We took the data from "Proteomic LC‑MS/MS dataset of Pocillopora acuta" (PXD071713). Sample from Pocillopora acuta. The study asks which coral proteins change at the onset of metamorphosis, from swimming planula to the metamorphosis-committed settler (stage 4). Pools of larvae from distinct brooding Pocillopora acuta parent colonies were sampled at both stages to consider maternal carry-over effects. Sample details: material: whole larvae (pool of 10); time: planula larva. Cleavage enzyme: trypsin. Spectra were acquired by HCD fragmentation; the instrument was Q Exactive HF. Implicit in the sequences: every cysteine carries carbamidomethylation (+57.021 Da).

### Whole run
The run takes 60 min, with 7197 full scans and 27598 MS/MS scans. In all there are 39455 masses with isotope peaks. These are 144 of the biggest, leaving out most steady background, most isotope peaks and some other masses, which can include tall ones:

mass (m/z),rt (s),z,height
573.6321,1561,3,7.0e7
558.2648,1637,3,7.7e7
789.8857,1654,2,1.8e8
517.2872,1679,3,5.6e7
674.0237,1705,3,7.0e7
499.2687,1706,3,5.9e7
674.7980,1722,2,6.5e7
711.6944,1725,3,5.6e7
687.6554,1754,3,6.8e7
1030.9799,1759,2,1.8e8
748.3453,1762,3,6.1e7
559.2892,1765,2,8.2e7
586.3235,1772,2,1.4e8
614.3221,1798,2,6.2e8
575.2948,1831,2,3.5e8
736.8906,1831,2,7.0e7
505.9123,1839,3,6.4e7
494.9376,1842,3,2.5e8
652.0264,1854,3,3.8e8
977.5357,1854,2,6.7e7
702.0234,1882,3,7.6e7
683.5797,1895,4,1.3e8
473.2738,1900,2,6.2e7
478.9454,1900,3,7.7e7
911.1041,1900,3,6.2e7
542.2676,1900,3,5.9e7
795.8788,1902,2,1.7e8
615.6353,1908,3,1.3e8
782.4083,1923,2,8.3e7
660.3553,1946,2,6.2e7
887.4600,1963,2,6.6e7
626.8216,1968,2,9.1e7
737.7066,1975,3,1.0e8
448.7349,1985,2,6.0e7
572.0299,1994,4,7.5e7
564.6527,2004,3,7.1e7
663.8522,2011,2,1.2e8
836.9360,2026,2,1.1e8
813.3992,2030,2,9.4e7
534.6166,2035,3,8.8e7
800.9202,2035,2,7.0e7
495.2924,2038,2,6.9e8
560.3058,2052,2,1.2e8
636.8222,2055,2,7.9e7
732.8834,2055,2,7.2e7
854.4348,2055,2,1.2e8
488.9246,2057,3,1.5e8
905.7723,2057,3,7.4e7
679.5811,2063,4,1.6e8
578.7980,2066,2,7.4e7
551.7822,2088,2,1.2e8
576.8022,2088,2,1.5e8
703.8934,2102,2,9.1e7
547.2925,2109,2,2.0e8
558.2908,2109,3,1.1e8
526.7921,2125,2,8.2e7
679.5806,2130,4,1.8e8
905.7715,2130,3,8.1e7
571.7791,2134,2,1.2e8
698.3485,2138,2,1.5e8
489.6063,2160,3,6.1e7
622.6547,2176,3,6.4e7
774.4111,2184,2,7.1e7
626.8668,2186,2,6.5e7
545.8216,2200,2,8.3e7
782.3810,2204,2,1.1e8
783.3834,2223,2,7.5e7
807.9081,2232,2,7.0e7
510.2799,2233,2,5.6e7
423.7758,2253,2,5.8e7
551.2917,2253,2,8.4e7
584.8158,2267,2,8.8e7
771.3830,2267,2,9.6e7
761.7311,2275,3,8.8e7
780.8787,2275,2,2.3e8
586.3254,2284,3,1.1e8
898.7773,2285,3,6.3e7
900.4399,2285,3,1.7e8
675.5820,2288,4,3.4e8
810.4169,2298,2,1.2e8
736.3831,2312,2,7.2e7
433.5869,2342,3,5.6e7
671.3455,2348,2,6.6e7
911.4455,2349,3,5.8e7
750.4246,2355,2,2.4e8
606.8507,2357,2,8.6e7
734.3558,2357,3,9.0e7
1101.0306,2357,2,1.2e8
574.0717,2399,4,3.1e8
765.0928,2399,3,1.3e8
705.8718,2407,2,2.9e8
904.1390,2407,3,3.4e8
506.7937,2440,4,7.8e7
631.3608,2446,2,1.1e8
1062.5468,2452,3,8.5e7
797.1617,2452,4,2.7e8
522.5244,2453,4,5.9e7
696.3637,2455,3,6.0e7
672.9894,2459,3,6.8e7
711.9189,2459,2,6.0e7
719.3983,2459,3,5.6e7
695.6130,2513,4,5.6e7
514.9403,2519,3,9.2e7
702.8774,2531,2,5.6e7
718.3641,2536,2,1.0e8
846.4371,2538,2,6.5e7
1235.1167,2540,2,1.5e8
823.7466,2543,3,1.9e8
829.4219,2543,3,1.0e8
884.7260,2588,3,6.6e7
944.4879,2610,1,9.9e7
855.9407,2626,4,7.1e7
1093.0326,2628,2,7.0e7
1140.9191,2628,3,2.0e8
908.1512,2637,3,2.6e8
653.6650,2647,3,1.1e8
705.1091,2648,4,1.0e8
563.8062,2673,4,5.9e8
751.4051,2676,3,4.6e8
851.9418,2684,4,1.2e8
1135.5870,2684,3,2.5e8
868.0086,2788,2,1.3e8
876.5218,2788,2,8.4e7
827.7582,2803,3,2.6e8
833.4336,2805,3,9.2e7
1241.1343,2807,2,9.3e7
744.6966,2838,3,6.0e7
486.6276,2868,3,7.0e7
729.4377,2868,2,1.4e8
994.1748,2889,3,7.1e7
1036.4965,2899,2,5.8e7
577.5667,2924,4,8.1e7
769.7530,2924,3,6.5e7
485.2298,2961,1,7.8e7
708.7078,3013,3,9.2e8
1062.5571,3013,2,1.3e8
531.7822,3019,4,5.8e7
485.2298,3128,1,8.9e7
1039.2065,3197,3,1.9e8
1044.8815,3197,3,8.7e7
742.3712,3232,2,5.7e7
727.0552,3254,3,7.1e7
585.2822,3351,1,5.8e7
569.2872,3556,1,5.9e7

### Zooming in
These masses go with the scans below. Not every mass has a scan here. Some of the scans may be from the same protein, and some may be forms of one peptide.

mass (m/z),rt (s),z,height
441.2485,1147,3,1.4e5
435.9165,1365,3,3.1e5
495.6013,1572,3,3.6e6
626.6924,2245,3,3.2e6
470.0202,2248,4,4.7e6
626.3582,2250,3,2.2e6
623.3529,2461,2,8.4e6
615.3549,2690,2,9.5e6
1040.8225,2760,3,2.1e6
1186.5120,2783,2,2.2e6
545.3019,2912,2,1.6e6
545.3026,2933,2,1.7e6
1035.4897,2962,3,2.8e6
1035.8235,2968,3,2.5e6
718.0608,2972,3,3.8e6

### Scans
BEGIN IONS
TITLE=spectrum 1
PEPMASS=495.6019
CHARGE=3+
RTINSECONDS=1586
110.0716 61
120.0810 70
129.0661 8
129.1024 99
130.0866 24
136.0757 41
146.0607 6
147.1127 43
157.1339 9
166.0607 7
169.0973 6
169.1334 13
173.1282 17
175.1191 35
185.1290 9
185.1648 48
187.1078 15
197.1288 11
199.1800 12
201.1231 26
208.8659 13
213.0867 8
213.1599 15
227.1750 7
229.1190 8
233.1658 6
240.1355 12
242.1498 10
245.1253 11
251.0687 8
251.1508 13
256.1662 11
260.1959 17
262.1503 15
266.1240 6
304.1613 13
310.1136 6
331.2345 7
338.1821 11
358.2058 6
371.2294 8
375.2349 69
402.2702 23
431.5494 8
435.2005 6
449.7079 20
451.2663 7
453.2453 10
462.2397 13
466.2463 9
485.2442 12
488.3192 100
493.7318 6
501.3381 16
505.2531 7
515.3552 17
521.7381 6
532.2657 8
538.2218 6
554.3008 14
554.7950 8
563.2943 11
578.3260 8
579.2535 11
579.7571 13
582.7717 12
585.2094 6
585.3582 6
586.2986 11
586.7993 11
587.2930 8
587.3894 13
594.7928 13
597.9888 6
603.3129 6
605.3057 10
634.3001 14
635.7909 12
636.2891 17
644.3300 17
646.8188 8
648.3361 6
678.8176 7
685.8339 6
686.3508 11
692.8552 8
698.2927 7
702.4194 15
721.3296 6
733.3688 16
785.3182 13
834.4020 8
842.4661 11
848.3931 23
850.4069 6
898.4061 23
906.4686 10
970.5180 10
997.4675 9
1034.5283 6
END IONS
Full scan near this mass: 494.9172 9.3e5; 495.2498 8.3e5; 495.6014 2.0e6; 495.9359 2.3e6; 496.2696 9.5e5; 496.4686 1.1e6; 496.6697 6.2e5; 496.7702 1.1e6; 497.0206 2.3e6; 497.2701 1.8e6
Ion assignments: Imm-H = 110.0716, a2 = 173.1282, y1 = 175.1191, b2 = 201.1231, y2-17 = 245.1253, y2 = 262.1503, int. SIH = 338.1821, y3-17 = 358.2058, y3 = 375.2349, b8^2 = 449.7079, b4 = 451.2663, y4 = 488.3192, y10-64^2 = 554.3008, y10^2 = 586.2986, y10^2+i = 586.7993, y5 = 587.3894, y12^2 = 686.3508, y6 = 702.4194, b8 = 898.4061, y8 = 906.4686, b9 = 997.4675, y9 = 1034.5283
Candidates, best first:
1. LSIHQGM[Oxidation]DVILSR - 0.99
From: Fascin (pdam_00005405, A0A3M6U3G6, Pocillopora damicornis)

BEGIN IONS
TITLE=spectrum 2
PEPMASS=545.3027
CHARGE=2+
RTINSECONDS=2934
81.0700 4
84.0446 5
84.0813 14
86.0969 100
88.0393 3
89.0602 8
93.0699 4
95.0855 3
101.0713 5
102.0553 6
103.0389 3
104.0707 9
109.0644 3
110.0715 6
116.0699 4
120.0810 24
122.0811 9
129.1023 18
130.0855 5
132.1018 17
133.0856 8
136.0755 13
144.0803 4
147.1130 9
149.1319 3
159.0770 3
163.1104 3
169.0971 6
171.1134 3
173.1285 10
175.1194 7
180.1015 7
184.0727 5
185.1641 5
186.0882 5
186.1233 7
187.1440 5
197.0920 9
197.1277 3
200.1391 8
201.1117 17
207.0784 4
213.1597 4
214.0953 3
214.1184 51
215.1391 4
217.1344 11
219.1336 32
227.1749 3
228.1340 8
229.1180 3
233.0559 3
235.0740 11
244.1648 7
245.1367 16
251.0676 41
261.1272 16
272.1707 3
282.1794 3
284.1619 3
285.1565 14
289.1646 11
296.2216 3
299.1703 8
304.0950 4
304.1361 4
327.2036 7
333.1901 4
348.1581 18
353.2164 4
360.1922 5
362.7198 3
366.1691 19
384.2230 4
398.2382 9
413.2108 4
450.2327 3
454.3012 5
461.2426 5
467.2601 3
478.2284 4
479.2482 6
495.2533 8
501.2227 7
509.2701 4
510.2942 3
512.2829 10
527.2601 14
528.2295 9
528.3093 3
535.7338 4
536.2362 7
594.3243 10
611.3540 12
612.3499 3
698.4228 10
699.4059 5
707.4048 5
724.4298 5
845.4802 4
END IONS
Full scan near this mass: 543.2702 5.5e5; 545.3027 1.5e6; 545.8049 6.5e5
Ion assignments: Imm-Q-17 = 84.0446, Imm-L/I = 86.0969, Imm-Q = 101.0713, y1 = 132.1018, a2 = 186.1233, b2-17 = 197.0920, b2 = 214.1184, y2 = 219.1336, int. NIG = 285.1565, int. IGQ = 299.1703, b3 = 327.2036, y3-18 = 348.1581, int. VIM[Oxidation] = 360.1922, y3 = 366.1691, b4 = 384.2230, int. IGQV = 398.2382, int. NIGQ = 413.2108, y4-18 = 461.2426, y4 = 479.2482, b5-17 = 495.2533, b5 = 512.2829, b6-17 = 594.3243, b6 = 611.3540, y7-64 = 699.4059, b7-17 = 707.4048, b7 = 724.4298
Candidates, best first:
1. VNIGQVIM[Oxidation]SL - 0.99
From: 60S ribosomal protein L10 (PMEA_00025846, A0AAU9VVH7, Pocillopora meandrina)

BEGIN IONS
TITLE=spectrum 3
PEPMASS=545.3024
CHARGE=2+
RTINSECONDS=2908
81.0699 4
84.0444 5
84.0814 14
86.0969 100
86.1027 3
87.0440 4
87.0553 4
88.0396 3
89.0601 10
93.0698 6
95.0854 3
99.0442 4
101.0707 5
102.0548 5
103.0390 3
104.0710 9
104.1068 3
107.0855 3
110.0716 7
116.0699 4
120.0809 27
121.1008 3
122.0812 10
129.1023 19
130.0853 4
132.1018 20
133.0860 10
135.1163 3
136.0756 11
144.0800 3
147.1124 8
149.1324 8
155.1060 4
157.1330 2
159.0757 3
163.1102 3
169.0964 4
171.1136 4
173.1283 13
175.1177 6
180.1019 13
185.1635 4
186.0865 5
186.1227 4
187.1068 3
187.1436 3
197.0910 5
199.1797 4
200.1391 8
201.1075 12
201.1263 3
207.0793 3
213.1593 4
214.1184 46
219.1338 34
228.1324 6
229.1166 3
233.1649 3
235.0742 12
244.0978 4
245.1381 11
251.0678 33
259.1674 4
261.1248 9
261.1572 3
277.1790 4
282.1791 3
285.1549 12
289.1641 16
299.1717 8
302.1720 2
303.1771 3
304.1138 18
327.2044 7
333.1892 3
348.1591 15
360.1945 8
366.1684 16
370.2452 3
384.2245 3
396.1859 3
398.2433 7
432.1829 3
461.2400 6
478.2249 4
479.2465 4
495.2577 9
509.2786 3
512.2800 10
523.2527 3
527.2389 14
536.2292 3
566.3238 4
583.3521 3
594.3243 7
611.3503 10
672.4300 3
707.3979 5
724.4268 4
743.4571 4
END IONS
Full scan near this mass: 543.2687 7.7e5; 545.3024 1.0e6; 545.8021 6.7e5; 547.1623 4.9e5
The same precursor as scan 2 and at about the same time. Shared peaks include that scan's b4, b5, b6, b7, y1, y2, y3 and y4.
Ion assignments: Imm-Q-17 = 84.0444, Imm-L/I = 86.0969, Imm-N = 87.0553, Imm-Q = 101.0707, y1 = 132.1018, a2 = 186.1227, b2-17 = 197.0910, y2-18 = 201.1263, b2 = 214.1184, y2 = 219.1338, int. NIG = 285.1549, int. IGQ = 299.1717, y3-64 = 302.1720, b3 = 327.2044, y3-18 = 348.1591, int. VIM[Oxidation] = 360.1945, y3 = 366.1684, b4 = 384.2245, y4-18 = 461.2400, y4 = 479.2465, b5-17 = 495.2577, b5 = 512.2800, a6 = 583.3521, b6-17 = 594.3243, b6 = 611.3503, b7 = 724.4268
Candidates, best first:
1. VNIGQVIM[Oxidation]SL - 0.99
From: 60S ribosomal protein L10 (PMEA_00025846, A0AAU9VVH7, Pocillopora meandrina)

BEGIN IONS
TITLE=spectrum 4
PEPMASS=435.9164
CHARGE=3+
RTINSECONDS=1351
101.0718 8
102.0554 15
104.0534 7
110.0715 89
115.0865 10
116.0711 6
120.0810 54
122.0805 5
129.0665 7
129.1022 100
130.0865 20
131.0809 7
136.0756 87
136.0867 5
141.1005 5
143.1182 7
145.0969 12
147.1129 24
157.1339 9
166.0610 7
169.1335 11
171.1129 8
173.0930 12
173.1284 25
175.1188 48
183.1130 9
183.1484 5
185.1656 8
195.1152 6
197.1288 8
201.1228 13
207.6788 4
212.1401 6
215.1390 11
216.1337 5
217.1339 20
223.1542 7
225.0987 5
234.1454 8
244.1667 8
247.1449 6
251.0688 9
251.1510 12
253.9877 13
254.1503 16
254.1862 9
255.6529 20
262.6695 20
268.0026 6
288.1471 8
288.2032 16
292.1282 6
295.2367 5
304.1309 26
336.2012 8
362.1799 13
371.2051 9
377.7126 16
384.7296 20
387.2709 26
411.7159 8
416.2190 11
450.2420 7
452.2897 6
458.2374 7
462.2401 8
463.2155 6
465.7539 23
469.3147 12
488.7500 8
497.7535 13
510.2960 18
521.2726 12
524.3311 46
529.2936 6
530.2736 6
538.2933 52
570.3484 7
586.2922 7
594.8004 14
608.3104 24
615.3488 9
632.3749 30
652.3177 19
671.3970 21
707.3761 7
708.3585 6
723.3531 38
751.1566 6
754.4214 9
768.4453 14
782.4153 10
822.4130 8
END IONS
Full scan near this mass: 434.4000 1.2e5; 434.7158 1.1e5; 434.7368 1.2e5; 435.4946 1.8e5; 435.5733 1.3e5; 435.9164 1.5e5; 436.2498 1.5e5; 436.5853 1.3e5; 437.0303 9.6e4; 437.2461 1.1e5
Ion assignments: Imm-M = 104.0534, Imm-H = 110.0715, Imm-F = 120.0810, y1 = 175.1188, b3^2 = 201.1228, y4^2 = 262.6695, b2 = 288.1471, y2 = 288.2032, y5^2 = 336.2012, y6^2 = 384.7296, y3 = 387.2709, a4 = 510.2960, b4-17 = 521.2726, y4 = 524.3311, b4 = 538.2933, y5 = 671.3970, a6 = 754.4214, y6 = 768.4453, b6 = 782.4153
Candidates, best first:
1. MRLHPFHVIR - 0.99
From: 60S ribosomal protein L10 (PMEA_00025846, A0AAU9VVH7, Pocillopora meandrina)

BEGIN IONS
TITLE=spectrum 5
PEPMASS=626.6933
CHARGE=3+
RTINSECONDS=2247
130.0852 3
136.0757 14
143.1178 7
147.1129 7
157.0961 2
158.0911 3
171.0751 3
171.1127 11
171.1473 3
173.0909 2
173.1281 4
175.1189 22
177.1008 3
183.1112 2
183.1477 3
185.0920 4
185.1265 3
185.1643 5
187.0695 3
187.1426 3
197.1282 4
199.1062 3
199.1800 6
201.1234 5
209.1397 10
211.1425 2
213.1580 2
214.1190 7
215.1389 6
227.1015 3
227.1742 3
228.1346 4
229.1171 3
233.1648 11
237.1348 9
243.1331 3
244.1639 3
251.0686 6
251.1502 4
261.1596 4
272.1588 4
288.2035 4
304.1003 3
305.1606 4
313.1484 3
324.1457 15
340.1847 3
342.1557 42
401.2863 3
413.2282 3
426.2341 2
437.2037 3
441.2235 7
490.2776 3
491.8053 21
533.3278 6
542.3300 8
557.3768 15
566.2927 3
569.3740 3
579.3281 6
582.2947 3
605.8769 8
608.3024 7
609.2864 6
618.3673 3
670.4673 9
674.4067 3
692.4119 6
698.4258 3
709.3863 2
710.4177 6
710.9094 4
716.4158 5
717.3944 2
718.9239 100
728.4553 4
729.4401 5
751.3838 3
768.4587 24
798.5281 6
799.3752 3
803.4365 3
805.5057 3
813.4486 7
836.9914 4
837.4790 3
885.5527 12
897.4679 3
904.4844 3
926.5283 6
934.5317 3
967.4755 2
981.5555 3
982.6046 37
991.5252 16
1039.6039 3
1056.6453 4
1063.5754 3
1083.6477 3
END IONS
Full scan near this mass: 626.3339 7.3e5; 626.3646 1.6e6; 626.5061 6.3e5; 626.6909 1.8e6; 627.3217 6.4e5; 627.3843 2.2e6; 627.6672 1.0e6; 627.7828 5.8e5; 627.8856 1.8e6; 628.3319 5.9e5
Ion assignments: y1-17 = 158.0911, y1 = 175.1189, a2 = 177.1008, y2 = 288.2035, b3-18 = 324.1457, int. PEL = 340.1847, b3 = 342.1557, a4 = 413.2282, b4 = 441.2235, y10^2 = 605.8769, y12-17^2 = 710.4177, y12^2 = 718.9239, y6 = 728.4553, y13^2 = 768.4587, y14^2 = 836.9914
Candidates, best first:
1. GFHVPELVNRPMLVLR with an M+1 precursor - 0.90
From: Fascin (pdam_00005405, A0A3M6U3G6, Pocillopora damicornis)

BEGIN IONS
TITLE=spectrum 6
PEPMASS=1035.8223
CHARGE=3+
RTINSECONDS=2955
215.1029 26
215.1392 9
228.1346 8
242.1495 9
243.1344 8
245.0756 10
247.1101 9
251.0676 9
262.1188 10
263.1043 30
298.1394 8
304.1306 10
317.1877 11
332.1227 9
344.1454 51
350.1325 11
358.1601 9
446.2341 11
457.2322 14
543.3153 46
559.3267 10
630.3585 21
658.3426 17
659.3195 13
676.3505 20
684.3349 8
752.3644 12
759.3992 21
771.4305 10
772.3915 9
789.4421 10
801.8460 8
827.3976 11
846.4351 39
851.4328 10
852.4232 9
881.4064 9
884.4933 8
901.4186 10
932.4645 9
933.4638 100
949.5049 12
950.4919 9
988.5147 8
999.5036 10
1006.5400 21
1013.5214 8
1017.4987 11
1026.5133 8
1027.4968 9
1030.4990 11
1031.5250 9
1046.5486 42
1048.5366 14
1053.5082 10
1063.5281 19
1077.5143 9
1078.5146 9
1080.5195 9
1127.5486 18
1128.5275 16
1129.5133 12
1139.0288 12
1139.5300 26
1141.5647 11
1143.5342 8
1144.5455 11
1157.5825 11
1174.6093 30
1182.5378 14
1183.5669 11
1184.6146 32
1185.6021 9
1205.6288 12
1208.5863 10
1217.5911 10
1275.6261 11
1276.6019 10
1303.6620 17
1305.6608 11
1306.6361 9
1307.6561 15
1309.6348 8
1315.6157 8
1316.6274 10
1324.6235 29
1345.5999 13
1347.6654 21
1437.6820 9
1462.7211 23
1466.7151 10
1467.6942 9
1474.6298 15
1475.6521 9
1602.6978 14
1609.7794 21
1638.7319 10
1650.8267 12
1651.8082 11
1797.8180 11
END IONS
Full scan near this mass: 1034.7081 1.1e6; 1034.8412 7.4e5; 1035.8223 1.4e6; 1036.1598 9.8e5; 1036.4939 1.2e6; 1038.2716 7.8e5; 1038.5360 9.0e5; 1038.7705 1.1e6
Ion assignments: b2 = 215.1029, b3 = 344.1454, int. DEL = 358.1601, y4 = 446.2341, b4 = 457.2322, y5 = 559.3267, y6 = 630.3585, int. PLCIHM = 752.3644, y7 = 759.3992, b7 = 827.3976, y8 = 846.4351, b15^2 = 901.4186, y9 = 933.4638, y10 = 1046.5486, b18-18^2 = 1077.5143, y20^2 = 1139.5300, y11-17 = 1157.5825, y11 = 1174.6093, b10 = 1208.5863, y12 = 1303.6620, b11 = 1307.6561, y23-18^2 = 1315.6157, y23^2 = 1324.6235, y13 = 1466.7151, b14 = 1638.7319, y16 = 1797.8180
Candidates, best first:
1. VDELPLCIHMVSDEYEQLSSEALEAAR with an M+1 precursor - 0.99
From: 60S ribosomal protein L10 (PMEA_00025846, A0AAU9VVH7, Pocillopora meandrina)

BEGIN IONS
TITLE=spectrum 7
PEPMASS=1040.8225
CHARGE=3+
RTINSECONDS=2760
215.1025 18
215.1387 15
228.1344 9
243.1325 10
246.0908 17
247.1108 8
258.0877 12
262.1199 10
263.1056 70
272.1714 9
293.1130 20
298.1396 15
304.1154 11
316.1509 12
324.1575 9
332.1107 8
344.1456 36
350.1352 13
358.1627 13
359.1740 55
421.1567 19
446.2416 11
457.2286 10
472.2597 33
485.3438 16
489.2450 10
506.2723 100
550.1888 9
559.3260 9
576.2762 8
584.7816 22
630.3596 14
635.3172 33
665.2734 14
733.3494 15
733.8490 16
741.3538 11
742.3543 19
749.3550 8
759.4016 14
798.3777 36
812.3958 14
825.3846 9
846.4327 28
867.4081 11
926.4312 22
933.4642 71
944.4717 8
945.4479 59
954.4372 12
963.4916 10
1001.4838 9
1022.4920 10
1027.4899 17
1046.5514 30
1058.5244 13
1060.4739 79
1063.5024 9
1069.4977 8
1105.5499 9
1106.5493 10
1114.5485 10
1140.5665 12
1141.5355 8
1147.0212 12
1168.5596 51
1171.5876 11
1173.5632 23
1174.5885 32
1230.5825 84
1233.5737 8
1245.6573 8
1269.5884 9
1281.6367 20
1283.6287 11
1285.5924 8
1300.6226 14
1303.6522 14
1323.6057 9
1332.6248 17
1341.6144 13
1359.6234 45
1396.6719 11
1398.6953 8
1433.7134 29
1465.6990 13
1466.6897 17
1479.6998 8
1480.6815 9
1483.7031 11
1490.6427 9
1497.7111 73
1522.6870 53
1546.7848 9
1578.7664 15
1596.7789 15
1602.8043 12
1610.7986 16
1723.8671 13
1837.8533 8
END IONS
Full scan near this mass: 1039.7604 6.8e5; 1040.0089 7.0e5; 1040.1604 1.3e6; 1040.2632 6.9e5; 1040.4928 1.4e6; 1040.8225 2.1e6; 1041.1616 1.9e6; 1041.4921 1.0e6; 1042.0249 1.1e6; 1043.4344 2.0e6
Ion assignments: b2 = 215.1025, a3 = 316.1509, b3 = 344.1456, y4 = 446.2416, b4 = 457.2286, y5 = 559.3260, y6 = 630.3596, y13^2 = 733.8490, y7 = 759.4016, y14^2 = 798.3777, y8 = 846.4327, y9 = 933.4642, y10 = 1046.5514, y11 = 1174.5885, y23-64^2 = 1300.6226, y12 = 1303.6522, y23-18^2 = 1323.6057, y23^2 = 1332.6248, y13 = 1466.6897
Candidates, best first:
1. VDELPLCIHM[Oxidation]VSDEYEQLSSEALEAAR - 0.99
From: 60S ribosomal protein L10 (PMEA_00025846, A0AAU9VVH7, Pocillopora meandrina)

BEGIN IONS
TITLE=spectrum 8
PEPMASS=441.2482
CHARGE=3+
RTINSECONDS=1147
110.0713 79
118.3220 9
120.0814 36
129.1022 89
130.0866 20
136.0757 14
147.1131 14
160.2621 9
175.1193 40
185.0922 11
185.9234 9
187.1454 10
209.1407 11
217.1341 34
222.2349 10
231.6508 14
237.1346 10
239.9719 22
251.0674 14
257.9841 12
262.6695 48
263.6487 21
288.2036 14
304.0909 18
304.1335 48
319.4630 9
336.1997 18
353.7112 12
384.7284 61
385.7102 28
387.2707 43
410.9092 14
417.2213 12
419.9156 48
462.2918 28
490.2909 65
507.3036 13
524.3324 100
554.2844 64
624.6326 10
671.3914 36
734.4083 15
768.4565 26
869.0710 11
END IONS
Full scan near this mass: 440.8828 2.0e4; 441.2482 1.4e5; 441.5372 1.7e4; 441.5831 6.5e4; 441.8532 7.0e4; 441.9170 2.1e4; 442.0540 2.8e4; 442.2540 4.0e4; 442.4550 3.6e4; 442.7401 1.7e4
Against scan 4, this peptide measures about 16.00 Da heavier. Recurring here: scan 4's y2, y3, y4, y4^2, y5, y5^2, y6 and y6^2. Shifted by that mass: that scan's b4 to 554.2844.
Ion assignments: Imm-H = 110.0713, Imm-F = 120.0814, y1 = 175.1193, int. HV-28 = 209.1407, int. HV = 237.1346, y4^2 = 262.6695, y2 = 288.2036, y5^2 = 336.1997, y6^2 = 384.7284, y3 = 387.2707, b3 = 417.2213, precursor-64^3 = 419.9156, b4-64 = 490.2909, y4-17 = 507.3036, y4 = 524.3324, b4 = 554.2844, y5 = 671.3914, b6-64 = 734.4083, y6 = 768.4565
Candidates, best first:
1. M[Oxidation]RLHPFHVIR - 0.99
From: 60S ribosomal protein L10 (PMEA_00025846, A0AAU9VVH7, Pocillopora meandrina)

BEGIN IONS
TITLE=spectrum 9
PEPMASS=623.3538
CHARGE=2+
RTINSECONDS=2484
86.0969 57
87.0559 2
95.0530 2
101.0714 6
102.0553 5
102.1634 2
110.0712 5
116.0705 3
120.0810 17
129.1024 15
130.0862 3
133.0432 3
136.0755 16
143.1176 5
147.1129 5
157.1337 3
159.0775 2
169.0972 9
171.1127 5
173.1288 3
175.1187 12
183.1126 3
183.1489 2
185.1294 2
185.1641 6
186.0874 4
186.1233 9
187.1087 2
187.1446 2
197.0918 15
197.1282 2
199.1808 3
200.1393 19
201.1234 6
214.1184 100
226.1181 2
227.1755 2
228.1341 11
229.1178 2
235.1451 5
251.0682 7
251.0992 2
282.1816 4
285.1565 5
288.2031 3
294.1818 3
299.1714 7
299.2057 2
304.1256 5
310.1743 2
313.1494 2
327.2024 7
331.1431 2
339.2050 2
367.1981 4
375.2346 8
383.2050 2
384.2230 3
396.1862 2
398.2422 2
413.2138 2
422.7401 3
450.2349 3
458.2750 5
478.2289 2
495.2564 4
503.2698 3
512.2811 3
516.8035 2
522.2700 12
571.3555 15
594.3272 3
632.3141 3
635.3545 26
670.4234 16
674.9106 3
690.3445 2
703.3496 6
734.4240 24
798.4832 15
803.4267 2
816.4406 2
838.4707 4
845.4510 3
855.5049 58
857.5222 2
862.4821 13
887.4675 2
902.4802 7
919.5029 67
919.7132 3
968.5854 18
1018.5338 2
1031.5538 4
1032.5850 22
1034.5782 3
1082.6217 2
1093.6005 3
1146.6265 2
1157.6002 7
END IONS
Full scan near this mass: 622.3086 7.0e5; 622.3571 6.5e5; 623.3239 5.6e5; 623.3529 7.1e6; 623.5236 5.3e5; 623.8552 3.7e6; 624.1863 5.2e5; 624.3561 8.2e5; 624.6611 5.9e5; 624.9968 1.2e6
Relative to scan 2, the neutral mass is about 156.10 Da heavier. Shared peaks include scan 2's b2, b3, b4 and b5. Shifted by that mass: that scan's y1 to 288.2031 (y2 here), y2 to 375.2346 (y3 here), y3 to 522.2700 (y4 here), y4 to 635.3545 (y5 here).
Ion assignments: Imm-L/I = 86.0969, Imm-N = 87.0559, Imm-Q = 101.0714, int. IG-28 = 143.1176, int. IG = 171.1127, int. SL-28 = 173.1288, y1 = 175.1187, int. SL-18 = 183.1126, int. GQ = 186.0874, a2 = 186.1233, b2-17 = 197.0918, int. NI-28 = 200.1393, int. SL = 201.1234, b2 = 214.1184, int. NI = 228.1341, int. NIG = 285.1565, y2 = 288.2031, int. IGQ = 299.1714, a3 = 299.2057, b3-17 = 310.1743, b3 = 327.2024, b4-17 = 367.1981, y3 = 375.2346, b4 = 384.2230, int. IGQV = 398.2422, int. NIGQ = 413.2138, y7-18^2 = 422.7401, y4-64 = 458.2750, b5-17 = 495.2564, b5 = 512.2811, y4 = 522.2700, y5-64 = 571.3555, b6-17 = 594.3272, y5 = 635.3545, y6-64 = 670.4234, y6 = 734.4240, y7-64 = 798.4832, y7-17 = 845.4510, y8-64 = 855.5049, y7 = 862.4821, y8-17 = 902.4802, y8 = 919.5029, y9-64 = 968.5854, y9 = 1032.5850, y10 = 1146.6265
Candidates, best first:
1. VNIGQVIM[Oxidation]SLR - 0.99
From: 60S ribosomal protein L10 (PMEA_00025846, A0AAU9VVH7, Pocillopora meandrina)

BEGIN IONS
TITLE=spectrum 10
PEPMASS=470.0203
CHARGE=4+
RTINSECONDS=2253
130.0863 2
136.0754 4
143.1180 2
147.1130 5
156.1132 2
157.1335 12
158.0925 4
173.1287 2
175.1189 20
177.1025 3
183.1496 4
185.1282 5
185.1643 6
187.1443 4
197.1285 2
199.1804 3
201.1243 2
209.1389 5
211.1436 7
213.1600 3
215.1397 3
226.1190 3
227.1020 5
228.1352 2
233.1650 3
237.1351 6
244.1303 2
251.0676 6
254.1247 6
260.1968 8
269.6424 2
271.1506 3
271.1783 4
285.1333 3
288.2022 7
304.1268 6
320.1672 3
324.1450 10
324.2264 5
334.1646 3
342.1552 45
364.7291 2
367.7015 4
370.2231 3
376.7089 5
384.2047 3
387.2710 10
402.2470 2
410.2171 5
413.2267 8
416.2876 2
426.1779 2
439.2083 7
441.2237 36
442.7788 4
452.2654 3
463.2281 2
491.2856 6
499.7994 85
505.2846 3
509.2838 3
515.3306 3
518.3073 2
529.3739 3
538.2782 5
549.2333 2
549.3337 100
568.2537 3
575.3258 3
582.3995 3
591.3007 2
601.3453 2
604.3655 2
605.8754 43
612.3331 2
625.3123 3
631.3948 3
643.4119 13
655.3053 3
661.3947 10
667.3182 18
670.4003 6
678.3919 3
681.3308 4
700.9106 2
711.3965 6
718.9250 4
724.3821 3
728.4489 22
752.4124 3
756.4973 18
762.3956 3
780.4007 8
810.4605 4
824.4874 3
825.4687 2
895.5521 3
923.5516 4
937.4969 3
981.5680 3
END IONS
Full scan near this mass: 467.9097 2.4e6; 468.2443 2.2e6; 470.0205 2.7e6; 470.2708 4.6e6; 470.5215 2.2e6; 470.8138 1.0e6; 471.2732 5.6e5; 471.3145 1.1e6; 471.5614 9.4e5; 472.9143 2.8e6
Ion assignments: y1-17 = 158.0925, y1 = 175.1189, a2 = 177.1025, int. LV-28 = 185.1643, int. VP = 197.1285, int. HV-28 = 209.1389, int. LV = 213.1600, int. PE = 227.1020, int. HV = 237.1351, b5^2 = 269.6424, int. NR = 271.1506, y2-17 = 271.1783, int. FH = 285.1333, y2 = 288.2022, b3-18 = 324.1450, b6^2 = 334.1646, b3 = 342.1552, y6^2 = 364.7291, int. FHV = 384.2047, y3 = 387.2710, a4 = 413.2267, b4 = 441.2237, y7^2 = 442.7788, int. HVPE = 463.2281, y8-17^2 = 491.2856, y8^2 = 499.7994, b5 = 538.2782, y9^2 = 549.3337, y10^2 = 605.8754, y5 = 631.3948, y11-18^2 = 661.3947, b6 = 667.3182, y11^2 = 670.4003, y12^2 = 718.9250, y6 = 728.4489, a7 = 752.4124, b7-18 = 762.3956, b7 = 780.4007, y8-17 = 981.5680
Candidates, best first:
1. GFHVPELVNRPMLVLR - 0.99
From: Fascin (pdam_00005405, A0A3M6U3G6, Pocillopora damicornis)

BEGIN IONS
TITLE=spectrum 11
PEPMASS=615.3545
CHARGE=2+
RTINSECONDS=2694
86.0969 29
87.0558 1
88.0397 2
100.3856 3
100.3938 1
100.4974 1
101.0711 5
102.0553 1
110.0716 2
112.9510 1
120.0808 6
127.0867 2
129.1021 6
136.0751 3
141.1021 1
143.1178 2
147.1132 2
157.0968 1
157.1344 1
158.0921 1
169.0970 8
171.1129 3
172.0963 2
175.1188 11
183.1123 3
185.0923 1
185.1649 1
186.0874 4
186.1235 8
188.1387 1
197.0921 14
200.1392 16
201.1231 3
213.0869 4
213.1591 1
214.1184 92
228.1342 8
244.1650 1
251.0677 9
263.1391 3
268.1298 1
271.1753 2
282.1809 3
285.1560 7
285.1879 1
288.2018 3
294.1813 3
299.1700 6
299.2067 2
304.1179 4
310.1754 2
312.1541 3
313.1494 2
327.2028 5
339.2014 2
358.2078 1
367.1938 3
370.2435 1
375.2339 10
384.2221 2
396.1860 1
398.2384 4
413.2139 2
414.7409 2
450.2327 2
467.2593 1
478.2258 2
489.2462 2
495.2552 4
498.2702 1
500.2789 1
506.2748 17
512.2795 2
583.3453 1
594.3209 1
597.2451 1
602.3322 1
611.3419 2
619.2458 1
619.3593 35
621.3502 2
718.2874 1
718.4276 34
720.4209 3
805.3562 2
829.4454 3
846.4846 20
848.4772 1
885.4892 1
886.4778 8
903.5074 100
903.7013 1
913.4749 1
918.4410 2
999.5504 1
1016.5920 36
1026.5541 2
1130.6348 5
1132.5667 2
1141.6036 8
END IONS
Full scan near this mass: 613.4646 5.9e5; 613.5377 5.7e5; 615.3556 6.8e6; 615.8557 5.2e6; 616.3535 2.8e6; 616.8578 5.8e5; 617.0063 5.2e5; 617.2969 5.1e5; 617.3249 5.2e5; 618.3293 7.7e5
Relative to scan 9, the neutral mass is about 16.00 Da lighter. Shared peaks include that scan's b2, b3, b4, b5, y1, y2 and y3. Shifted by that mass: scan 9's y4 to 506.2748, y5 to 619.3593, y6 to 718.4276, y7 to 846.4846, y8 to 903.5074.
Ion assignments: Imm-L/I = 86.0969, Imm-N = 87.0558, Imm-Q = 101.0711, int. IG-28 = 143.1178, y1-17 = 158.0921, int. IG = 171.1129, y1 = 175.1188, int. SL-18 = 183.1123, int. VI-28 = 185.1649, int. GQ = 186.0874, a2 = 186.1235, b2-17 = 197.0921, int. NI-28 = 200.1392, int. SL = 201.1231, int. VI = 213.1591, b2 = 214.1184, int. NI = 228.1342, y2-17 = 271.1753, int. NIG = 285.1560, y2 = 288.2018, int. IGQ = 299.1700, a3 = 299.2067, b3-17 = 310.1754, b3 = 327.2028, y3-17 = 358.2078, b4-17 = 367.1938, y3 = 375.2339, b4 = 384.2221, int. IGQV = 398.2384, int. NIGQ = 413.2139, y7-18^2 = 414.7409, y4-17 = 489.2462, b5-17 = 495.2552, y4 = 506.2748, b5 = 512.2795, b6-17 = 594.3209, y5-17 = 602.3322, y5 = 619.3593, y6 = 718.4276, y7 = 846.4846, y8-18 = 885.4892, y8-17 = 886.4778, y8 = 903.5074, y9 = 1016.5920, y10 = 1130.6348
Candidates, best first:
1. VNIGQVIMSLR - 0.99
From: 60S ribosomal protein L10 (PMEA_00025846, A0AAU9VVH7, Pocillopora meandrina)

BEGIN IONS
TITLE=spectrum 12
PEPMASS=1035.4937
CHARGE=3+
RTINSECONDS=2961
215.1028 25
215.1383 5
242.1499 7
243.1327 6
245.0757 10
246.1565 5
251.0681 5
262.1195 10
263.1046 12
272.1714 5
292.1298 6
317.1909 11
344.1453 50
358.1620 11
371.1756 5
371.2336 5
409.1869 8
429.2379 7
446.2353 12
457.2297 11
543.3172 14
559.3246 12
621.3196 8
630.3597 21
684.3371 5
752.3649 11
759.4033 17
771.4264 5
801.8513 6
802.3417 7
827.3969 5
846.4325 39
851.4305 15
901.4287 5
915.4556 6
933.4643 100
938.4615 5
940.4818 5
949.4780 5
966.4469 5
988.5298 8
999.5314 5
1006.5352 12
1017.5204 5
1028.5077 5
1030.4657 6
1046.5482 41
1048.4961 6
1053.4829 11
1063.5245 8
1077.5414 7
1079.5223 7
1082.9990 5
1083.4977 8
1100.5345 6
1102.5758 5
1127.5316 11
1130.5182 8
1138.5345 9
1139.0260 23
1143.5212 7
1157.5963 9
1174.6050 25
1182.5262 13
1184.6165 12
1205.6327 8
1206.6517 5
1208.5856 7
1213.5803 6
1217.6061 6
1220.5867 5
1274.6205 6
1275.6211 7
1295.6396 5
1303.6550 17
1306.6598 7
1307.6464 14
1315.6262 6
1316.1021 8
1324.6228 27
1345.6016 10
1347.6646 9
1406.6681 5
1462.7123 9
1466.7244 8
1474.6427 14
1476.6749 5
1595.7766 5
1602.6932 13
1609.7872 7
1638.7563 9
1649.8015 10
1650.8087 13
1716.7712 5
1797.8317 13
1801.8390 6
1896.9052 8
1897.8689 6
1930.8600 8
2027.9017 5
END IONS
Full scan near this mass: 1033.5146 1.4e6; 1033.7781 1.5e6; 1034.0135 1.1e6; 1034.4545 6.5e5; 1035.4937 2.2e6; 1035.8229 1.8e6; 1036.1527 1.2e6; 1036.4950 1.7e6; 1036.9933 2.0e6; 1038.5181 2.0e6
Against scan 7, the neutral mass is about 15.99 Da lighter. Shared peaks include scan 7's y5, y6, y7, y8, y9, y10, y11 and y12. Moved by the same mass, divided by the ion's charge: that scan's y23^2 to 1324.6228.
Ion assignments: b2 = 215.1028, int. EL-28 = 215.1383, int. QL = 242.1499, int. EL = 243.1327, int. DE = 245.0757, y2 = 246.1565, y3 = 317.1909, b3 = 344.1453, int. DEL = 358.1620, int. PLC = 371.1756, a4 = 429.2379, y4 = 446.2353, b4 = 457.2297, y5 = 559.3246, int. PLCIH = 621.3196, y6 = 630.3597, int. PLCIHM = 752.3649, y7 = 759.4033, b7 = 827.3969, y8 = 846.4325, y9-18 = 915.4556, y9 = 933.4643, b8 = 940.4818, y10 = 1046.5482, b9 = 1077.5414, y19^2 = 1082.9990, y19^2+i = 1083.4977, y20-18^2 = 1130.5182, y11-17 = 1157.5963, y11 = 1174.6050, b10 = 1208.5856, y12 = 1303.6550, b11 = 1307.6464, y23-18^2 = 1315.6262, y23-17^2 = 1316.1021, y23^2 = 1324.6228, y13 = 1466.7244, y14 = 1595.7766, b14 = 1638.7563, y16 = 1797.8317, b15 = 1801.8390, y17 = 1896.9052, b16 = 1930.8600, y18 = 2027.9017
Candidates, best first:
1. VDELPLCIHMVSDEYEQLSSEALEAAR - 0.99
From: 60S ribosomal protein L10 (PMEA_00025846, A0AAU9VVH7, Pocillopora meandrina)

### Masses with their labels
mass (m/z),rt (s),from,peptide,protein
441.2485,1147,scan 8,M[Oxidation]RLHPFHVIR,60S ribosomal protein L10 (A0AAU9VVH7)
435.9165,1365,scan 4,MRLHPFHVIR,60S ribosomal protein L10 (A0AAU9VVH7)
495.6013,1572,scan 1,LSIHQGM[Oxidation]DVILSR,Fascin (A0A3M6U3G6)
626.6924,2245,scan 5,GFHVPELVNRPMLVLR with an M+1 precursor,Fascin (A0A3M6U3G6)
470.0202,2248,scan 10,GFHVPELVNRPMLVLR,Fascin (A0A3M6U3G6)
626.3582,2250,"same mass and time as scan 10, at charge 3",GFHVPELVNRPMLVLR,Fascin (A0A3M6U3G6)
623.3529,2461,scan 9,VNIGQVIM[Oxidation]SLR,60S ribosomal protein L10 (A0AAU9VVH7)
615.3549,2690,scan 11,VNIGQVIMSLR,60S ribosomal protein L10 (A0AAU9VVH7)
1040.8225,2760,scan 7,VDELPLCIHM[Oxidation]VSDEYEQLSSEALEAAR,60S ribosomal protein L10 (A0AAU9VVH7)
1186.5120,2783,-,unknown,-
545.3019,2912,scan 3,VNIGQVIM[Oxidation]SL,60S ribosomal protein L10 (A0AAU9VVH7)
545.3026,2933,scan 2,VNIGQVIM[Oxidation]SL,60S ribosomal protein L10 (A0AAU9VVH7)
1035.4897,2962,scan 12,VDELPLCIHMVSDEYEQLSSEALEAAR,60S ribosomal protein L10 (A0AAU9VVH7)
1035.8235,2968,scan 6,VDELPLCIHMVSDEYEQLSSEALEAAR with an M+1 precursor,60S ribosomal protein L10 (A0AAU9VVH7)
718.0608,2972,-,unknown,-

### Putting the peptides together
- Scans 1, 5 and 10: 2 peptides of Fascin (pdam_00005405, A0A3M6U3G6, Pocillopora damicornis). These scans cover residues 265-277 and 369-384 of its 491 residues.
- Scans 2, 3, 4, 6, 7, 8, 9, 11 and 12: 4 peptides of 60S ribosomal protein L10 (PMEA_00025846, A0AAU9VVH7, Pocillopora meandrina). These scans cover residues 43-69, 89-98 and 129-139 of its 215 residues.